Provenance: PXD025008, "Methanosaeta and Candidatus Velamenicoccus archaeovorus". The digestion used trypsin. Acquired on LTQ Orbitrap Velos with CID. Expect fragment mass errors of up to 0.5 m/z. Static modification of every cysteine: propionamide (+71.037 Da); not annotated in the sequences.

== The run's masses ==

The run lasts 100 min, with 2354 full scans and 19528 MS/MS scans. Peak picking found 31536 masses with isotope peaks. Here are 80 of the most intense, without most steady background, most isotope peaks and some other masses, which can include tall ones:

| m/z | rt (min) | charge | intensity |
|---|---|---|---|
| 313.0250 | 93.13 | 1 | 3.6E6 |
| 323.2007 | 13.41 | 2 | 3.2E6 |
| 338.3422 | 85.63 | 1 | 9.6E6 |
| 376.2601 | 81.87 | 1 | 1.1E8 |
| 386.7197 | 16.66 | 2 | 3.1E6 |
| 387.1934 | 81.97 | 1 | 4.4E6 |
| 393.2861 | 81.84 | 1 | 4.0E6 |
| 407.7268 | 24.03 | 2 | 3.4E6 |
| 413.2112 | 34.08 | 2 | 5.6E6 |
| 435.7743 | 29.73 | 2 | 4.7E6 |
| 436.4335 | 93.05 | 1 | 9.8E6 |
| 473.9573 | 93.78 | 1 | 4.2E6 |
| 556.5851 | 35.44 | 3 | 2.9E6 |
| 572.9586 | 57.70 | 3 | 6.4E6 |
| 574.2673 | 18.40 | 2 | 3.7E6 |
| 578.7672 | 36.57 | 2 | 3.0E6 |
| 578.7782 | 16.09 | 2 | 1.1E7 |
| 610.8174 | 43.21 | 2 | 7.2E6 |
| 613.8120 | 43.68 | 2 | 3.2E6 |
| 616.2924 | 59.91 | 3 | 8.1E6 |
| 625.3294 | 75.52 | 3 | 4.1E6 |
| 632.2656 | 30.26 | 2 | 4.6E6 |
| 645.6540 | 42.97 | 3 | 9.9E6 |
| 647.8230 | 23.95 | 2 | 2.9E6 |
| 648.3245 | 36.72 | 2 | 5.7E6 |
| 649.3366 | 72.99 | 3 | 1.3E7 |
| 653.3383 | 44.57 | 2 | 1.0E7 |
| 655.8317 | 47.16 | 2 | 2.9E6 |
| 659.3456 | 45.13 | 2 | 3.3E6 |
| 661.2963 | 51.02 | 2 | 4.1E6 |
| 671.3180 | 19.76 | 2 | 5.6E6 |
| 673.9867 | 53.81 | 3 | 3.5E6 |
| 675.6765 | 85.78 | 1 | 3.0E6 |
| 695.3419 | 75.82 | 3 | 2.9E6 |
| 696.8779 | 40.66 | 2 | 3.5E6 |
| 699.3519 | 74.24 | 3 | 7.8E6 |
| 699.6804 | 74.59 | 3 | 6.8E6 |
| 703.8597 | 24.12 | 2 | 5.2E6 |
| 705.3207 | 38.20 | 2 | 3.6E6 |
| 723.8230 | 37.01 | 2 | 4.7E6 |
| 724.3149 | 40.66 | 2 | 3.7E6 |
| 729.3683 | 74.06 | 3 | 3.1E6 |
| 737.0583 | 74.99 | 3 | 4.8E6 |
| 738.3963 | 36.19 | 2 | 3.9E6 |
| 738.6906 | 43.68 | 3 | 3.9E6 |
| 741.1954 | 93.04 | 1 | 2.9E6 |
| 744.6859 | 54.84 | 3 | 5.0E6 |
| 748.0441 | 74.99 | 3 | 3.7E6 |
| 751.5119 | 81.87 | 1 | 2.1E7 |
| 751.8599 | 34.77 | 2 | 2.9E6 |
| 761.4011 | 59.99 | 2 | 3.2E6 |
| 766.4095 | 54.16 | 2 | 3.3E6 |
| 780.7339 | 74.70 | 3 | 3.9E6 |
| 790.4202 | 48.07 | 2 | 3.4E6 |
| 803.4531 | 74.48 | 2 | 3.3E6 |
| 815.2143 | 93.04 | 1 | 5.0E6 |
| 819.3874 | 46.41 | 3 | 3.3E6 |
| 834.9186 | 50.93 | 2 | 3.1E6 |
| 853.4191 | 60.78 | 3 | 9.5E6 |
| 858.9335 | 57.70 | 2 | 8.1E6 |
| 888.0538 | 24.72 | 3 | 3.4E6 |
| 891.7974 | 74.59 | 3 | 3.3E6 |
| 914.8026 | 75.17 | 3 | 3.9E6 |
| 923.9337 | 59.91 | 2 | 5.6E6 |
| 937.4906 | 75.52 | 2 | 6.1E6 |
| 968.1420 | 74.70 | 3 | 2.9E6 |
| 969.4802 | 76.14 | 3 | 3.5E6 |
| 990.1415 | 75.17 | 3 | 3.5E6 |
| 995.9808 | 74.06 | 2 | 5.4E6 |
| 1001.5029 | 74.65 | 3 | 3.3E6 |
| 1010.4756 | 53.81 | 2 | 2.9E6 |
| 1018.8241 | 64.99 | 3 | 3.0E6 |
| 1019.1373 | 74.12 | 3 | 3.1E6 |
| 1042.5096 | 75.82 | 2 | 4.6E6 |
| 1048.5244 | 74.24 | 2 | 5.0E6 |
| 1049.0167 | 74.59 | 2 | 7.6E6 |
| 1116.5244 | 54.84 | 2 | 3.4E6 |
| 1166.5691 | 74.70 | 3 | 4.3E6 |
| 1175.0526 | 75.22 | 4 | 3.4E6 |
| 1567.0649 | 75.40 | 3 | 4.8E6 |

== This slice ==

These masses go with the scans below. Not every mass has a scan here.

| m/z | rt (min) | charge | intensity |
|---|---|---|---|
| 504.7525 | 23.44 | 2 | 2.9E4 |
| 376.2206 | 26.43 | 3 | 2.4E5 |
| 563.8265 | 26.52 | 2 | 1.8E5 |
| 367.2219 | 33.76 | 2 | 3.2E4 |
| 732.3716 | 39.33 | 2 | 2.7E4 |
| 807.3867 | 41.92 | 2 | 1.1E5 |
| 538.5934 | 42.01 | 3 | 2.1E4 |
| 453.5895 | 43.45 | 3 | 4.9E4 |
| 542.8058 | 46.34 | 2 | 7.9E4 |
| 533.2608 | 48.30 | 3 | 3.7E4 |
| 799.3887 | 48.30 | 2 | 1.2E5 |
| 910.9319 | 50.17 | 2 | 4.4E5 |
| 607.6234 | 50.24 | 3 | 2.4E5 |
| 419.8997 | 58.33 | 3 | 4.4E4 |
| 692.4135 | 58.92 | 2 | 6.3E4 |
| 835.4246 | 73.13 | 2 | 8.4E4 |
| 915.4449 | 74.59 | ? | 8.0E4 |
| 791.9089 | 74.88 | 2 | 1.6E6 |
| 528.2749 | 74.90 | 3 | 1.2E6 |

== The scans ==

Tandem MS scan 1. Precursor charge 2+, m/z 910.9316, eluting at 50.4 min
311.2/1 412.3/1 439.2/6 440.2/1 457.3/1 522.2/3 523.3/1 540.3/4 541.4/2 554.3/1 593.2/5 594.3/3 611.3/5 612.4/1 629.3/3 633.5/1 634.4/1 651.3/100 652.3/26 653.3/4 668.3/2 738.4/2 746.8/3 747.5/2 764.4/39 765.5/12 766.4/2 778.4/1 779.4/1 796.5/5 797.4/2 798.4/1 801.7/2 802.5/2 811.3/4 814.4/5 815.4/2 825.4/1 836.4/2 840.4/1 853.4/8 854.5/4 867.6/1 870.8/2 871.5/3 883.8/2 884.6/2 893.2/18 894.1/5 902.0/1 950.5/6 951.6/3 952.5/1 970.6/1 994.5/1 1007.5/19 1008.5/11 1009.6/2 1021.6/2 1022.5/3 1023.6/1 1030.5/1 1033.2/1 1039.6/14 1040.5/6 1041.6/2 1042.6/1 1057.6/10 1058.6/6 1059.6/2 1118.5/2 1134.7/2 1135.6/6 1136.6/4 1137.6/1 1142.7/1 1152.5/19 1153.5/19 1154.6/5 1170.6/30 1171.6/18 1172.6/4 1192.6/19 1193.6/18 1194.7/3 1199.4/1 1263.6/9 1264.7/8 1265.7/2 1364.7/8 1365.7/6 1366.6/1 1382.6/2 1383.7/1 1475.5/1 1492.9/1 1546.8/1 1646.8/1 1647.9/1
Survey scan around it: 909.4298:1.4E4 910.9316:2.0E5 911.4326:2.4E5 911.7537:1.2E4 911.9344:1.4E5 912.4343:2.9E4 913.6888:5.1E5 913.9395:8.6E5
Interpretation: EAGAQTAGQGWLPDYTR (confidence 99%)
Labelled peaks: 651.3 y5, 764.4 y6, 950.5 y7, 1007.5 y8, 1135.6 y9, 1192.6 y10, 1263.6 y11, 1364.7 y12, 629.3 b7, 814.4 b9, 871.5 b10, 1057.6 b11, 1170.6 b12, 1382.6 b14, 1118.5 y9-NH3, 540.3 b6-H2O, 611.3 b7-H2O, 668.3 b8-H2O, 796.5 b9-H2O, 853.4 b10-H2O, 1039.6 b11-H2O, 1152.5 b12-H2O, 1153.5 b12-NH3, 541.4 b6-H2O+i, 652.3 y5+i, 765.5 y6+i, 815.4 b9+i, 951.6 y7+i, 1008.5 y8+i, 1058.6 b11+i, 1136.6 y9+i, 1154.6 b12-NH3+i, 1171.6 b12+i, 1193.6 y10+i, 1264.7 y11+i, 1383.7 b14+i

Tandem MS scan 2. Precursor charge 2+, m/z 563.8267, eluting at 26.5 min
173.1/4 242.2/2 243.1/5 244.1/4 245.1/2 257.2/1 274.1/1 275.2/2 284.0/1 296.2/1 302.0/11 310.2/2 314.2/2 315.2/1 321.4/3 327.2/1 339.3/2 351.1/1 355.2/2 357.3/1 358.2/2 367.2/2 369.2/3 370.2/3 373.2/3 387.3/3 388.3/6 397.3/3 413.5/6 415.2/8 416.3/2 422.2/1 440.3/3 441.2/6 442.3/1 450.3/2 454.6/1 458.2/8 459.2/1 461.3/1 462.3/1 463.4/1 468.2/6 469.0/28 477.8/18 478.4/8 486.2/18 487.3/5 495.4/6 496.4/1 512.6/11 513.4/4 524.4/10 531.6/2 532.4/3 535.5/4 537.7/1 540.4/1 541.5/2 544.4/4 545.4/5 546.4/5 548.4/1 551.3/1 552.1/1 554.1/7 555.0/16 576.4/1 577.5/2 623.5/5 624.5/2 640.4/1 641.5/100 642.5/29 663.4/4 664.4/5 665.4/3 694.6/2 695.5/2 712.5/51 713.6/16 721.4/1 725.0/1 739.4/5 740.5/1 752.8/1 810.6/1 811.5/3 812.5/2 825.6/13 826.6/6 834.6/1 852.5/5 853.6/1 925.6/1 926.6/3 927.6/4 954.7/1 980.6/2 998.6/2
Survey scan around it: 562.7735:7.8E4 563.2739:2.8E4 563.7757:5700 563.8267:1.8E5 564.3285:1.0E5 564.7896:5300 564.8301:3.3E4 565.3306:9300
Interpretation: GDELAPGVLKK (confidence 99%)
Labelled peaks: 388.3 y3, 544.4 y5, 641.5 y6, 712.5 y7, 825.6 y8, 477.8 y9²⁺, 535.5 y10²⁺, 173.1 b2, 302.0 b3, 415.2 b4, 486.2 b5, 739.4 b8, 852.5 b9, 623.5 y6-H2O, 469.0 y9-H2O²⁺, 397.3 b4-H2O, 468.2 b5-H2O, 387.3 a4, 458.2 a5, 555.0 prec-H2O²⁺, 416.3 b4+i, 624.5 y6-H2O+i, 642.5 y6+i, 713.6 y7+i, 740.5 b8+i, 826.6 y8+i, 853.6 b9+i

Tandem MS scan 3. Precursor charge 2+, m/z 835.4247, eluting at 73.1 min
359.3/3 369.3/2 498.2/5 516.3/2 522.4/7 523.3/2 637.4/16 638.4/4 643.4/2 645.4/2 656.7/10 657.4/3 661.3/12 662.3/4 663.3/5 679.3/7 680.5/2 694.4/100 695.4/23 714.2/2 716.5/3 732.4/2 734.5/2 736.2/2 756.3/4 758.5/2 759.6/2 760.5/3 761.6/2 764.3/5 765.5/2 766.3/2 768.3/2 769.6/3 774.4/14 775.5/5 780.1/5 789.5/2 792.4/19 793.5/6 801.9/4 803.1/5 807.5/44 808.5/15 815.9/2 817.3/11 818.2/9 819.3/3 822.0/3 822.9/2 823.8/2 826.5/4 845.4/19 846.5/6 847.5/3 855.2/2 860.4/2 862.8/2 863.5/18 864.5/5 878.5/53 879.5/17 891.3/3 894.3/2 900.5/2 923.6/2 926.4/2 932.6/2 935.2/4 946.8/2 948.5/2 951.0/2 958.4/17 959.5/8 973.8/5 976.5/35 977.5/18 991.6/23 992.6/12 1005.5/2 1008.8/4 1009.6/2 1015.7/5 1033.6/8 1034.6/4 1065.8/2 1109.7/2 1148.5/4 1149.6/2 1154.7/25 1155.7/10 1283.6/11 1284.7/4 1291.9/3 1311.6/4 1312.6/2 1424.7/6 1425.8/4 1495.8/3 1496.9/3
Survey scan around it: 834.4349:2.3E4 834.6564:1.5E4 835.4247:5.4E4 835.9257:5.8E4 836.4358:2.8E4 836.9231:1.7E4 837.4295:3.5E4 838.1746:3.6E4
Interpretation: ESGLEYLAIGDYLAR (confidence 99%)
Labelled peaks: 522.4 y4, 637.4 y5, 694.4 y6, 807.5 y7, 878.5 y8, 991.6 y9, 1154.7 y10, 1283.6 y11, 516.3 b5, 679.3 b6, 792.4 b7, 863.5 b8, 976.5 b9, 1033.6 b10, 1311.6 b12, 1424.7 b13, 1495.8 b14, 789.5 y7-H2O, 369.3 b4-H2O, 498.2 b5-H2O, 661.3 b6-H2O, 774.4 b7-H2O, 845.4 b8-H2O, 948.5 a9, 523.3 y4+i, 638.4 y5+i, 680.5 b6+i, 695.4 y6+i, 775.5 b7-H2O+i, 793.5 b7+i, 808.5 y7+i, 846.5 b8-H2O+i, 864.5 b8+i, 879.5 y8+i, 977.5 b9+i, 992.6 y9+i, 1034.6 b10+i, 1155.7 y10+i, 1284.7 y11+i, 1312.6 b12+i, 1425.8 b13+i, 1496.9 b14+i

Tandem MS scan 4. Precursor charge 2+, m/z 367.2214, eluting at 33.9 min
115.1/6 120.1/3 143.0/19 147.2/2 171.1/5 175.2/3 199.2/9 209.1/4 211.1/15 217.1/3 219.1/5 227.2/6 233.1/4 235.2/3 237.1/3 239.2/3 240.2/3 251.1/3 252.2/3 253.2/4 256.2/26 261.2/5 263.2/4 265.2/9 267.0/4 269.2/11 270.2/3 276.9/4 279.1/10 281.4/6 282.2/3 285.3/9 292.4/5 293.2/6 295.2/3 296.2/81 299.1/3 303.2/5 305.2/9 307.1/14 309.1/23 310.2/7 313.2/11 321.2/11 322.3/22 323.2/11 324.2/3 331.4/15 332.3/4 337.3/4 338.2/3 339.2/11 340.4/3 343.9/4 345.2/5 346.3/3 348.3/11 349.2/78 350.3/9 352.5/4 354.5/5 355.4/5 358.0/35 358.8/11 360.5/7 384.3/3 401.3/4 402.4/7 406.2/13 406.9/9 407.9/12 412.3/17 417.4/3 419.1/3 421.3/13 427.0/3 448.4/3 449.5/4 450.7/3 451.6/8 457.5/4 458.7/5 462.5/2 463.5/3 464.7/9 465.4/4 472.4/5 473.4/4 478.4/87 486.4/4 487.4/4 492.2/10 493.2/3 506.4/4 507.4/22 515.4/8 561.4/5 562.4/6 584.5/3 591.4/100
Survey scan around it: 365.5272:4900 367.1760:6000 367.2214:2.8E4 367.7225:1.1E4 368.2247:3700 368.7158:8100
Interpretation: AALGVFR (confidence 99%)
Labelled peaks: 175.2 y1, 322.3 y2, 421.3 y3, 478.4 y4, 591.4 y5, 296.2 y5²⁺, 143.0 b2, 256.2 b3, 313.2 b4, 412.3 b5, 295.2 b4-H2O, 115.1 a2, 358.0 prec-H2O²⁺, 120.1 imm. F

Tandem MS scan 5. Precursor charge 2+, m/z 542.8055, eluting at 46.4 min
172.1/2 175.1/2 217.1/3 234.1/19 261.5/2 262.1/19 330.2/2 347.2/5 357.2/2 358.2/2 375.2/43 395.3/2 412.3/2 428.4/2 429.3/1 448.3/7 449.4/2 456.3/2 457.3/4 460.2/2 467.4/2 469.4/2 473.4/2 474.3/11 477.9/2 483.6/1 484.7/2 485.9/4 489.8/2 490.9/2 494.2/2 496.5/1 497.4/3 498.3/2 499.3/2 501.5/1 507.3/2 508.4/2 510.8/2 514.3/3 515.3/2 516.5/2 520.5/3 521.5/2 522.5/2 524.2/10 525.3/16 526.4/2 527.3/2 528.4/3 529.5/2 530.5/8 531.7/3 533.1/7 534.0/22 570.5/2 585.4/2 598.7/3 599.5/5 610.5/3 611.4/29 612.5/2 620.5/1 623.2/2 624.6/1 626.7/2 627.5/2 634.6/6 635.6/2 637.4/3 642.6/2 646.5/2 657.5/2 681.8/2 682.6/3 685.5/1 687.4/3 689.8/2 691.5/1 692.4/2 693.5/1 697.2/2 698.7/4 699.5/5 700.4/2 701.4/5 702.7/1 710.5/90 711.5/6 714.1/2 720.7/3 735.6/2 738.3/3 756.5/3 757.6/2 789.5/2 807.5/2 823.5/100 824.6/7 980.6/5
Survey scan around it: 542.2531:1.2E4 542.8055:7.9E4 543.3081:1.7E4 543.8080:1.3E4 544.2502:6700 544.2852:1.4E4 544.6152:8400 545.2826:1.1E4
Interpretation: NFIVYTSLK (confidence 99%)
Labelled peaks: 448.3 y4, 611.4 y5, 710.5 y6, 823.5 y7, 262.1 b2, 375.2 b3, 474.3 b4, 637.4 b5, 330.2 y3-NH3, 692.4 y6-H2O, 358.2 b3-NH3, 457.3 b4-NH3, 807.5 b7-H2O, 234.1 a2, 534.0 prec-H2O²⁺, 449.4 y4+i, 612.5 y5+i, 711.5 y6+i, 824.6 y7+i

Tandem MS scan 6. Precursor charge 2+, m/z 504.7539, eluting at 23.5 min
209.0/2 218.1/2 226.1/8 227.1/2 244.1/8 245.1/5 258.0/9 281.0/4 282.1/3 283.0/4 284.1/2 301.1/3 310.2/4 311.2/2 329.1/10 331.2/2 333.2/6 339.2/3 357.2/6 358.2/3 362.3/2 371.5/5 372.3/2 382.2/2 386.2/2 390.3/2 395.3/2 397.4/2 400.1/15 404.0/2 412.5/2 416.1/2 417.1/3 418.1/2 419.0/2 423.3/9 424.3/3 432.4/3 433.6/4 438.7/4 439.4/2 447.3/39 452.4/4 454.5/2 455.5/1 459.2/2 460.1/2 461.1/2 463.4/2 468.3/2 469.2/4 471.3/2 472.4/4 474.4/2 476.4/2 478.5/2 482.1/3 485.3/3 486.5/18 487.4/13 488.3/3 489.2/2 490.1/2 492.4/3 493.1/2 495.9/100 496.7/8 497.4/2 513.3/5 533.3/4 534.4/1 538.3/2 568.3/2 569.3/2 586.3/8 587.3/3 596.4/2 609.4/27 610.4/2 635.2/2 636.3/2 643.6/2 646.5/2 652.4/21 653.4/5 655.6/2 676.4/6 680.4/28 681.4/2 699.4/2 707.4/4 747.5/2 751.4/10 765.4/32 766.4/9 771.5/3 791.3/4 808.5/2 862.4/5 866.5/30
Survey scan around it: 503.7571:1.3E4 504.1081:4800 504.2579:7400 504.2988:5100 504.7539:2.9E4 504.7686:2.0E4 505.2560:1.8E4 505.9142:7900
Interpretation: AADAALYDAK (confidence 99%)
Labelled peaks: 333.2 y3, 609.4 y5, 680.4 y6, 751.4 y7, 866.5 y8, 258.0 b3, 329.1 b4, 400.1 b5, 513.3 b6, 676.4 b7, 791.3 b8, 862.4 b9, 382.2 b5-H2O, 495.9 prec-H2O²⁺, 610.4 y5+i, 681.4 y6+i

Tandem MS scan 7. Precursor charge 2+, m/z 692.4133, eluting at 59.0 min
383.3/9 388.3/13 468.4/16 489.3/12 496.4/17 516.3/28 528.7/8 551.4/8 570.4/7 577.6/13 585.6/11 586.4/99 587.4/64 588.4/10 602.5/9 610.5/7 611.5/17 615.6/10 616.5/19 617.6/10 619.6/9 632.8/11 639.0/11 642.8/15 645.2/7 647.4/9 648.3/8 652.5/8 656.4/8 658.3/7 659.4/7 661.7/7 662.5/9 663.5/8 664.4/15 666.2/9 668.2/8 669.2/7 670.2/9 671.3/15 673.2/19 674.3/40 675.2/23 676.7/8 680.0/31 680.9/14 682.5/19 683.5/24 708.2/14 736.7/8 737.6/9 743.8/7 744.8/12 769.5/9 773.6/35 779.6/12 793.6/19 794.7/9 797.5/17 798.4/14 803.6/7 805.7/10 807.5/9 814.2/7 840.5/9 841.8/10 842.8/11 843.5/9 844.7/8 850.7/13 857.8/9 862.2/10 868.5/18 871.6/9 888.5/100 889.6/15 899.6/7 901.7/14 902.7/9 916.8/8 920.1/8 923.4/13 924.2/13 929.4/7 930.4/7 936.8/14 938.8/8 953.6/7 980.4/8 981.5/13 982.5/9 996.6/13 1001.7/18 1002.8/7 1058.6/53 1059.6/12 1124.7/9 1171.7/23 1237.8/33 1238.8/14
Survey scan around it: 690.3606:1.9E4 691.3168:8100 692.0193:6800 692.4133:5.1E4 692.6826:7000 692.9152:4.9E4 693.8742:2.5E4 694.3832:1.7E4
Interpretation: VLLGLDSVAQQIK (confidence 99%)
Labelled peaks: 388.3 y3, 516.3 y4, 773.6 y7, 888.5 y8, 1001.7 y9, 1058.6 y10, 1171.7 y11, 586.4 y11²⁺, 383.3 b4, 496.4 b5, 611.5 b6, 797.5 b8, 868.5 b9, 996.6 b10, 1124.7 b11, 1237.8 b12, 570.4 y5-NH3, 779.6 b8-H2O, 468.4 a5, 683.5 prec-H2O²⁺, 889.6 y8+i, 1002.8 y9+i, 1059.6 y10+i, 1238.8 b12+i

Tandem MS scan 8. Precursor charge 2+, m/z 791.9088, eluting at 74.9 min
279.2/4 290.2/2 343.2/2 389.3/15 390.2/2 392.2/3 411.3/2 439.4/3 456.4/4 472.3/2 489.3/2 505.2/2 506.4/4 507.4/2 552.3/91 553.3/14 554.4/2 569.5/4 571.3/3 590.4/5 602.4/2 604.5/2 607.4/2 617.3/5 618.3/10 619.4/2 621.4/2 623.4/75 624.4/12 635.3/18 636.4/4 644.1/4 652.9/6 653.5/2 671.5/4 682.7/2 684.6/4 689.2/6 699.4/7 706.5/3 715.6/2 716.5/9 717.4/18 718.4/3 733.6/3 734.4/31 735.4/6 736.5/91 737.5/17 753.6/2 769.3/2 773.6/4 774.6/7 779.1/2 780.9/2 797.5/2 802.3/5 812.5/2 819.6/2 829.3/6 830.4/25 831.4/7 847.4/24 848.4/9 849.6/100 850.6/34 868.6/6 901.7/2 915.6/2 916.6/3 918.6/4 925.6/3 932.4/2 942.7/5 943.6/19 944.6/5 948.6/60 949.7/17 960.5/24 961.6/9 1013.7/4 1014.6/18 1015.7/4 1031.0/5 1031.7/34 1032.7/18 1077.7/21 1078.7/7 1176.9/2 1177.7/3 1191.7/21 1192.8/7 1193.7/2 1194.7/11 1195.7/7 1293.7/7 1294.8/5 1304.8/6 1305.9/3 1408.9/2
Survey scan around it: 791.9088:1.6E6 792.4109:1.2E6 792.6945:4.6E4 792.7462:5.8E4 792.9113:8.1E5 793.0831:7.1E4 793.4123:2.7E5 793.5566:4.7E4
Interpretation: YDLNEVILAYVDR (confidence 99%)
Labelled peaks: 290.2 y2, 389.3 y3, 552.3 y4, 623.4 y5, 736.5 y6, 849.6 y7, 948.6 y8, 1077.7 y9, 1191.7 y10, 1304.8 y11, 279.2 b2, 392.2 b3, 506.4 b4, 635.3 b5, 734.4 b6, 847.4 b7, 960.5 b8, 1031.7 b9, 1194.7 b10, 1293.7 b11, 1408.9 b12, 489.3 b4-NH3, 617.3 b5-H2O, 618.3 b5-NH3, 716.5 b6-H2O, 717.4 b6-NH3, 830.4 b7-NH3, 943.6 b8-NH3, 1014.6 b9-NH3, 1177.7 b10-NH3, 390.2 y3+i, 507.4 b4+i, 553.3 y4+i, 619.4 b5-NH3+i, 624.4 y5+i, 636.4 b5+i, 735.4 b6+i, 737.5 y6+i, 831.4 b7-NH3+i, 848.4 b7+i, 850.6 y7+i, 944.6 b8-NH3+i, 949.7 y8+i, 961.6 b8+i, 1015.7 b9-NH3+i, 1032.7 b9+i, 1078.7 y9+i, 1192.8 y10+i, 1195.7 b10+i, 1294.8 b11+i, 1305.9 y11+i

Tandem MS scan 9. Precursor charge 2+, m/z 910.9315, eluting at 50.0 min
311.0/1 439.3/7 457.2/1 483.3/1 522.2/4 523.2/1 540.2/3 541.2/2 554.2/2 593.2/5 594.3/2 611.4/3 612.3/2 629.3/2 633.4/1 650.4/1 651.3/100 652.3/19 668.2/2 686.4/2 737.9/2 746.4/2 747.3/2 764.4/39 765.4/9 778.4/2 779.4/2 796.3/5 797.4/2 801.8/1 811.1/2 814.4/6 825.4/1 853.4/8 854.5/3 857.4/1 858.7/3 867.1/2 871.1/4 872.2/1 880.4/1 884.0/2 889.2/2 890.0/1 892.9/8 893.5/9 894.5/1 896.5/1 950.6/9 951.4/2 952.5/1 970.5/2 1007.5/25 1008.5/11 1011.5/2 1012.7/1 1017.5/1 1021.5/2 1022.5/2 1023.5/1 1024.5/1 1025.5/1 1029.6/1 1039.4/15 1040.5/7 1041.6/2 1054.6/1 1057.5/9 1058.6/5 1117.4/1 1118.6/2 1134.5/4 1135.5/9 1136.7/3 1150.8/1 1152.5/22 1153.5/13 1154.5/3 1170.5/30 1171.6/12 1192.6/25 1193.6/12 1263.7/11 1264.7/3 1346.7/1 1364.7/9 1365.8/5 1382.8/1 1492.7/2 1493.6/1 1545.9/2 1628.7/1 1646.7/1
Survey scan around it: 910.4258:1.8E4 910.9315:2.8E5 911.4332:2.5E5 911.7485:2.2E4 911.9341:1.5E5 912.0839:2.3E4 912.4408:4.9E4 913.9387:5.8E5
Same precursor as scan 1 and at about the same time. Recurring here: scan 1's y5, y6, y7, y8, y9, y10, y11 and y12.
Interpretation: EAGAQTAGQGWLPDYTR (confidence 99%)
Labelled peaks: 651.3 y5, 764.4 y6, 950.6 y7, 1007.5 y8, 1135.5 y9, 1192.6 y10, 1263.7 y11, 1364.7 y12, 629.3 b7, 814.4 b9, 1057.5 b11, 1170.5 b12, 540.2 b6-H2O, 611.4 b7-H2O, 668.2 b8-H2O, 796.3 b9-H2O, 853.4 b10-H2O, 1039.4 b11-H2O, 1152.5 b12-H2O, 652.3 y5+i, 765.4 y6+i, 951.4 y7+i, 1008.5 y8+i, 1058.6 b11+i, 1136.7 y9+i, 1171.6 b12+i, 1193.6 y10+i, 1264.7 y11+i, 1365.8 y12+i

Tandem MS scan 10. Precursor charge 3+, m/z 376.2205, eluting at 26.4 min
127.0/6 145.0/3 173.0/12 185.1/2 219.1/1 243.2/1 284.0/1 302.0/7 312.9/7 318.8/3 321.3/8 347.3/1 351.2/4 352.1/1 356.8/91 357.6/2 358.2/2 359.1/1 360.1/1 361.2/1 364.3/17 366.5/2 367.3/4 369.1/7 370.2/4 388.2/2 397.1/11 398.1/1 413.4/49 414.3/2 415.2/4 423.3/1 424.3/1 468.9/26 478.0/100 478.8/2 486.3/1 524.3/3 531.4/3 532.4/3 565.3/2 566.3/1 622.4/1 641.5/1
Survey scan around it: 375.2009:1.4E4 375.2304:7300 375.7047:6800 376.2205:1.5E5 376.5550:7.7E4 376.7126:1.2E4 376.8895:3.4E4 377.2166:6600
The same neutral mass as scan 2, in a different charge state and at about the same time. Shared peaks include scan 2's b2, b3, b4 and y9²⁺.
Interpretation: GDELAPGVLKK (confidence 99%)
Labelled peaks: 321.3 y6²⁺, 356.8 y7²⁺, 413.4 y8²⁺, 478.0 y9²⁺, 173.0 b2, 302.0 b3, 415.2 b4, 468.9 y9-H2O²⁺, 397.1 b4-H2O, 565.3 b6-H2O, 145.0 a2, 398.1 b4-H2O+i

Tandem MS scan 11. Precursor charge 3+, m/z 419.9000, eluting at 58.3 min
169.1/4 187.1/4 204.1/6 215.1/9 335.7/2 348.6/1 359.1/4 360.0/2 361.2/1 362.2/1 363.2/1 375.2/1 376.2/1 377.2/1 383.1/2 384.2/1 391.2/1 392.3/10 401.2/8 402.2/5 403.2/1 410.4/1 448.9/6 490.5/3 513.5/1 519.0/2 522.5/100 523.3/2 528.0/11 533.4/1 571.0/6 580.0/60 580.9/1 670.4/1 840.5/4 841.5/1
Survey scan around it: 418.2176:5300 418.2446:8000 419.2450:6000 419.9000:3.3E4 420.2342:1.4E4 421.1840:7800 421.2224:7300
Interpretation: VDFLLHLTDGK (confidence 99%)
Labelled peaks: 204.1 y2, 335.7 y6²⁺, 392.3 y7²⁺, 448.9 y8²⁺, 522.5 y9²⁺, 580.0 y10²⁺, 215.1 b2, 528.0 b9²⁺, 571.0 y10-H2O²⁺, 519.0 b9-H2O²⁺

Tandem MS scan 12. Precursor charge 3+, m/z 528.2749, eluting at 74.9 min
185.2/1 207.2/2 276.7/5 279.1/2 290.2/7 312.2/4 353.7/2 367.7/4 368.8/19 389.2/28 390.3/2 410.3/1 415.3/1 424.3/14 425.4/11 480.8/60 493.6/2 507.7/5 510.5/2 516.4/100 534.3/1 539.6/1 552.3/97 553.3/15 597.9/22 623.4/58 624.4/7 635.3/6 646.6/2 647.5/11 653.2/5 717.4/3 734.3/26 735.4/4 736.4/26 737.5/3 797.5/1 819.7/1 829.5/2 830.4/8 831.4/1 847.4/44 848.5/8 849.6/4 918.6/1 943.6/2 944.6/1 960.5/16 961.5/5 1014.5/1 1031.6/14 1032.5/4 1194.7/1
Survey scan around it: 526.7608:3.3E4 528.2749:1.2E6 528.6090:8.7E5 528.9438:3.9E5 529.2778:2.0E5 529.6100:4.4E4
The same neutral mass as scan 8, in a different charge state and at about the same time. Recurring here: scan 8's b8, b9, b10, y2, y3, y4, y5 and y6.
Interpretation: YDLNEVILAYVDR (confidence 99%)
Labelled peaks: 290.2 y2, 389.2 y3, 552.3 y4, 276.7 y4²⁺, 623.4 y5, 312.2 y5²⁺, 736.4 y6, 368.8 y6²⁺, 653.2 y11²⁺, 279.1 b2, 635.3 b5, 734.3 b6, 367.7 b6²⁺, 847.4 b7, 424.3 b7²⁺, 960.5 b8, 480.8 b8²⁺, 1031.6 b9, 516.4 b9²⁺, 1194.7 b10, 597.9 b10²⁺, 647.5 b11²⁺, 717.4 b6-NH3, 830.4 b7-NH3, 390.3 y3+i, 553.3 y4+i, 624.4 y5+i, 735.4 b6+i, 737.5 y6+i, 831.4 b7-NH3+i, 848.5 b7+i, 961.5 b8+i, 1032.5 b9+i

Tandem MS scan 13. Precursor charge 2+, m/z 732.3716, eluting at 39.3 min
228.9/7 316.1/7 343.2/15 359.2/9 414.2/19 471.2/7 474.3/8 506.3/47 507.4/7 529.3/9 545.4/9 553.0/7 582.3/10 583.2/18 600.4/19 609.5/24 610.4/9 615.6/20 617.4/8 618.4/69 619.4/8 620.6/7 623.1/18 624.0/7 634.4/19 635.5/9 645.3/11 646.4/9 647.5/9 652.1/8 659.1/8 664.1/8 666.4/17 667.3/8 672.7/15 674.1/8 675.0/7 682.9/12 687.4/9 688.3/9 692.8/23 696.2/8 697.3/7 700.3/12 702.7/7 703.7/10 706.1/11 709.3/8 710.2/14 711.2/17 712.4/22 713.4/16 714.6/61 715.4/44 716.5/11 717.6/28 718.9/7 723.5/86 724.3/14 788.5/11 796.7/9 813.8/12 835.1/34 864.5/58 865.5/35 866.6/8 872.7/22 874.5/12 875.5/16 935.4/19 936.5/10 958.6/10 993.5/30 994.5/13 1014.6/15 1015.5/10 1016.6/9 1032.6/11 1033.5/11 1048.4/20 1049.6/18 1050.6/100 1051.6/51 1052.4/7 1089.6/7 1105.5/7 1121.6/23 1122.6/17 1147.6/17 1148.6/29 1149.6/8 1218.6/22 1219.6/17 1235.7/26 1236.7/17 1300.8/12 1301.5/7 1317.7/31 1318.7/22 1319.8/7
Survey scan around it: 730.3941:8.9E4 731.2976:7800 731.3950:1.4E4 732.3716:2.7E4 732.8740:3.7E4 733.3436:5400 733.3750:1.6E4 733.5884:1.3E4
Interpretation: VENAGEETQFLVK (confidence 99%)
Labelled peaks: 359.2 y3, 506.3 y4, 634.4 y5, 864.5 y7, 993.5 y8, 1050.6 y9, 1121.6 y10, 1235.7 y11, 618.4 y11²⁺, 682.9 y12²⁺, 343.2 b3, 414.2 b4, 471.2 b5, 600.4 b6, 1105.5 b10, 1218.6 b11, 1317.7 b12, 617.4 y5-NH3, 1032.6 y9-H2O, 582.3 b6-H2O, 583.2 b6-NH3, 723.5 prec-H2O²⁺, 507.4 y4+i, 635.5 y5+i, 865.5 y7+i, 994.5 y8+i, 1051.6 y9+i, 1122.6 y10+i, 1219.6 b11+i, 1236.7 y11+i, 1318.7 b12+i

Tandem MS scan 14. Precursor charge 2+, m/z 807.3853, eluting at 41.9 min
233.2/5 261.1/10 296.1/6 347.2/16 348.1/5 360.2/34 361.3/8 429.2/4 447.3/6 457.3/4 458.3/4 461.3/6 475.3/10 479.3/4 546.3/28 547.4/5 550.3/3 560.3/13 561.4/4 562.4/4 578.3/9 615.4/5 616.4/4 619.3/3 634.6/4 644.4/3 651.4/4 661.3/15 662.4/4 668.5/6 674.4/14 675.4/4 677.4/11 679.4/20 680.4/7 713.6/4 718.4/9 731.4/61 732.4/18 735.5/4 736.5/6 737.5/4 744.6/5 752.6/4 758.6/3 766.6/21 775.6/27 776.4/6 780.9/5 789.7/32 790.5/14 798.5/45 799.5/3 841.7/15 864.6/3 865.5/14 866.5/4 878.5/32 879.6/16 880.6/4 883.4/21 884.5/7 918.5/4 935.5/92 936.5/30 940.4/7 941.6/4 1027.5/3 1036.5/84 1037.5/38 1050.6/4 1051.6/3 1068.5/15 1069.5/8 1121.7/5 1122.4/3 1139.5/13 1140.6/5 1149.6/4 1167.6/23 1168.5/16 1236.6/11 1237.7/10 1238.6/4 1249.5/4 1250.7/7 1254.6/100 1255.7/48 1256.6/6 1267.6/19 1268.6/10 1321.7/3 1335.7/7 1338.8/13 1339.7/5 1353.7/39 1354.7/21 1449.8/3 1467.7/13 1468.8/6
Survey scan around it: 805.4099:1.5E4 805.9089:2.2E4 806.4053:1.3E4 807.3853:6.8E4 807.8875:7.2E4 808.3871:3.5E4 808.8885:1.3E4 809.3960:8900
Interpretation: M[Oxidation]IVSMTGFGQAQAEK (confidence 99%)
Labelled peaks: 347.2 y3, 475.3 y4, 546.3 y5, 674.4 y6, 731.4 y7, 878.5 y8, 935.5 y9, 1036.5 y10, 1167.6 y11, 1254.6 y12, 1353.7 y13, 677.4 y13²⁺, 261.1 b2, 360.2 b3, 447.3 b4, 578.3 b5, 679.4 b6, 736.5 b7, 883.4 b8, 940.4 b9, 1068.5 b10, 1139.5 b11, 1267.6 b12, 1338.8 b13, 1467.7 b14, 457.3 y4-H2O, 458.3 y4-NH3, 918.5 y9-NH3, 1149.6 y11-H2O, 1236.6 y12-H2O, 1335.7 y13-H2O, 429.2 b4-H2O, 560.3 b5-H2O, 661.3 b6-H2O, 718.4 b7-H2O, 865.5 b8-H2O, 1050.6 b10-H2O, 1121.7 b11-H2O, 1250.7 b12-NH3, 233.2 a2, 550.3 a5, 651.4 a6, 798.5 prec-H2O²⁺, 361.3 b3+i, 547.4 y5+i, 561.4 b5-H2O+i, 662.4 b6-H2O+i, 675.4 y6+i, 680.4 b6+i, 732.4 y7+i, 737.5 b7+i, 866.5 b8-H2O+i, 879.6 y8+i, 884.5 b8+i, 936.5 y9+i, 941.6 b9+i, 1037.5 y10+i, 1051.6 b10-H2O+i, 1069.5 b10+i, 1140.6 b11+i, 1168.5 y11+i, 1237.7 y12-H2O+i, 1255.7 y12+i, 1268.6 b12+i, 1339.7 b13+i, 1354.7 y13+i, 1468.8 b14+i

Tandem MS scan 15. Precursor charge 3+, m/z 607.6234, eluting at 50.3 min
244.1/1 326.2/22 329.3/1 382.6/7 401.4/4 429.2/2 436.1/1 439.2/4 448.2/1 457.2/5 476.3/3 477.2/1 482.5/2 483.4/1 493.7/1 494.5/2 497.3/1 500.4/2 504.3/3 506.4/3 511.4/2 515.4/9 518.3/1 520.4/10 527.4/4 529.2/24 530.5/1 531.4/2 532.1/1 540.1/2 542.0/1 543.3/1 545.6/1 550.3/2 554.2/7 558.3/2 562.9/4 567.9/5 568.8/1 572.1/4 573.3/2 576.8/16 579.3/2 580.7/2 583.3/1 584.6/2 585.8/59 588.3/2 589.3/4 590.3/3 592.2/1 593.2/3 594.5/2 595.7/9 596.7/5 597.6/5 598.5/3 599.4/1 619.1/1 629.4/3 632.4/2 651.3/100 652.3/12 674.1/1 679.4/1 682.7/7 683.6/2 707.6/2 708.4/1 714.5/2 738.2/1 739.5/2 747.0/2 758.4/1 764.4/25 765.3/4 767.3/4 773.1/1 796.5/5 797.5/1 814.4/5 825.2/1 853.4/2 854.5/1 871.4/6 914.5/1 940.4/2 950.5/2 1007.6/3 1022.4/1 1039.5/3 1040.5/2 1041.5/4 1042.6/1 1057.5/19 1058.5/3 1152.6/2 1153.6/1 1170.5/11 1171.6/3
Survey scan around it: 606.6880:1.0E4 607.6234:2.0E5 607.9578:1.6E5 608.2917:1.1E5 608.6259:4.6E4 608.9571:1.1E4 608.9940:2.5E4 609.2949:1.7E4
The same neutral mass as scan 9, at another charge and at about the same time. Recurring here: scan 9's b7, b9, b11, b12, y5, y6, y7 and y8.
Interpretation: EAGAQTAGQGWLPDYTR (confidence 99%)
Labelled peaks: 554.2 y4, 651.3 y5, 326.2 y5²⁺, 764.4 y6, 950.5 y7, 1007.6 y8, 504.3 y8²⁺, 747.0 y13²⁺, 457.2 b5, 558.3 b6, 629.4 b7, 814.4 b9, 871.4 b10, 1057.5 b11, 529.2 b11²⁺, 1170.5 b12, 585.8 b12²⁺, 853.4 b10-H2O, 1039.5 b11-H2O, 520.4 b11-H2O²⁺, 1152.6 b12-H2O, 576.8 b12-H2O²⁺, 652.3 y5+i, 765.3 y6+i, 854.5 b10-H2O+i, 1040.5 b11-H2O+i, 1058.5 b11+i, 1153.6 b12-H2O+i, 1171.6 b12+i

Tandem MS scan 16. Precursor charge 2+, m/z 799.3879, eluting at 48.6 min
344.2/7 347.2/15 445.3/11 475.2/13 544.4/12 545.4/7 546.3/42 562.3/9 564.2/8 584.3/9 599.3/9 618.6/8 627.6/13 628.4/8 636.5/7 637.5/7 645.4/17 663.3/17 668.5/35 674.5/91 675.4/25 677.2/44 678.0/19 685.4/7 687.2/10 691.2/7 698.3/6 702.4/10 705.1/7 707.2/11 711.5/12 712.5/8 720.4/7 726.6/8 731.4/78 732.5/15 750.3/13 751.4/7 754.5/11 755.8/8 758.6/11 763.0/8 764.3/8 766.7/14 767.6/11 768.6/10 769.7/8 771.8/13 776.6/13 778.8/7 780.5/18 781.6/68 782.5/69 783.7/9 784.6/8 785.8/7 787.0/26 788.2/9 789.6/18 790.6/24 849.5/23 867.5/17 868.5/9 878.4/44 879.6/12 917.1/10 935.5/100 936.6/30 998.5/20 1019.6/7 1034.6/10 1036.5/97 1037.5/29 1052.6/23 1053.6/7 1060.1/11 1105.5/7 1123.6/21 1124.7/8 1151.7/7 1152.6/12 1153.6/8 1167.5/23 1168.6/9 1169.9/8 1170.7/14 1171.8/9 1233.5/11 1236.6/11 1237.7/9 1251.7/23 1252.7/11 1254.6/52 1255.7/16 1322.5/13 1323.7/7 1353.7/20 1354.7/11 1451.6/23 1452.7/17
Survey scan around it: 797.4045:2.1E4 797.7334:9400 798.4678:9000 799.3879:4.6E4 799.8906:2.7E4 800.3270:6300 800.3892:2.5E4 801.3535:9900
Against scan 14, this peptide measures about 15.99 Da lighter. Shared peaks include scan 14's y7, y8, y9, y10, y11, y12, y13 and y13²⁺. Moved by the same mass: scan 14's b3 to 344.2, b5 to 562.3, b6 to 663.3, b7 to 720.4, b8 to 867.5.
Interpretation: MIVSMTGFGQAQAEK (confidence 99%)
Labelled peaks: 347.2 y3, 475.2 y4, 546.3 y5, 674.5 y6, 731.4 y7, 878.4 y8, 935.5 y9, 1036.5 y10, 1167.5 y11, 584.3 y11²⁺, 1254.6 y12, 1353.7 y13, 677.2 y13²⁺, 344.2 b3, 562.3 b5, 663.3 b6, 720.4 b7, 867.5 b8, 1052.6 b10, 1123.6 b11, 1251.7 b12, 1451.6 b14, 1019.6 y10-NH3, 1236.6 y12-H2O, 668.5 y13-H2O²⁺, 544.4 b5-H2O, 645.4 b6-H2O, 702.4 b7-H2O, 849.5 b8-H2O, 1105.5 b11-H2O, 1233.5 b12-H2O, 790.6 prec-H2O²⁺, 675.4 y6+i, 732.5 y7+i, 868.5 b8+i, 879.6 y8+i, 936.6 y9+i, 1037.5 y10+i, 1053.6 b10+i, 1124.7 b11+i, 1168.6 y11+i, 1237.7 y12-H2O+i, 1252.7 b12+i, 1255.7 y12+i, 1354.7 y13+i, 1452.7 b14+i

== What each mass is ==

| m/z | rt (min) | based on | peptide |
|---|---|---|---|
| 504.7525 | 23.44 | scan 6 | AADAALYDAK |
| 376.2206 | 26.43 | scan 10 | GDELAPGVLKK |
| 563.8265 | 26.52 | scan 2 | GDELAPGVLKK |
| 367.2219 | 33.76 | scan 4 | AALGVFR |
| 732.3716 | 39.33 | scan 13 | VENAGEETQFLVK |
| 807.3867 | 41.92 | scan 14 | M[Oxidation]IVSMTGFGQAQAEK |
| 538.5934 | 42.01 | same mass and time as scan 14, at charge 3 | M[Oxidation]IVSMTGFGQAQAEK |
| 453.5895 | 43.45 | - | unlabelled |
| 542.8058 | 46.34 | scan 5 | NFIVYTSLK |
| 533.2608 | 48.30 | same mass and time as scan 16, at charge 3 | MIVSMTGFGQAQAEK |
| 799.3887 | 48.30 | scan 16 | MIVSMTGFGQAQAEK |
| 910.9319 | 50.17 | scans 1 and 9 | EAGAQTAGQGWLPDYTR |
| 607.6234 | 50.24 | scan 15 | EAGAQTAGQGWLPDYTR |
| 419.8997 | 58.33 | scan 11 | VDFLLHLTDGK |
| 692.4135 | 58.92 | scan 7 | VLLGLDSVAQQIK |
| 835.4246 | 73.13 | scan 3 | ESGLEYLAIGDYLAR |
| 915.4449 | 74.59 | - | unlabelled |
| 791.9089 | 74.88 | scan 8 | YDLNEVILAYVDR |
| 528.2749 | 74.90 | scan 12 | YDLNEVILAYVDR |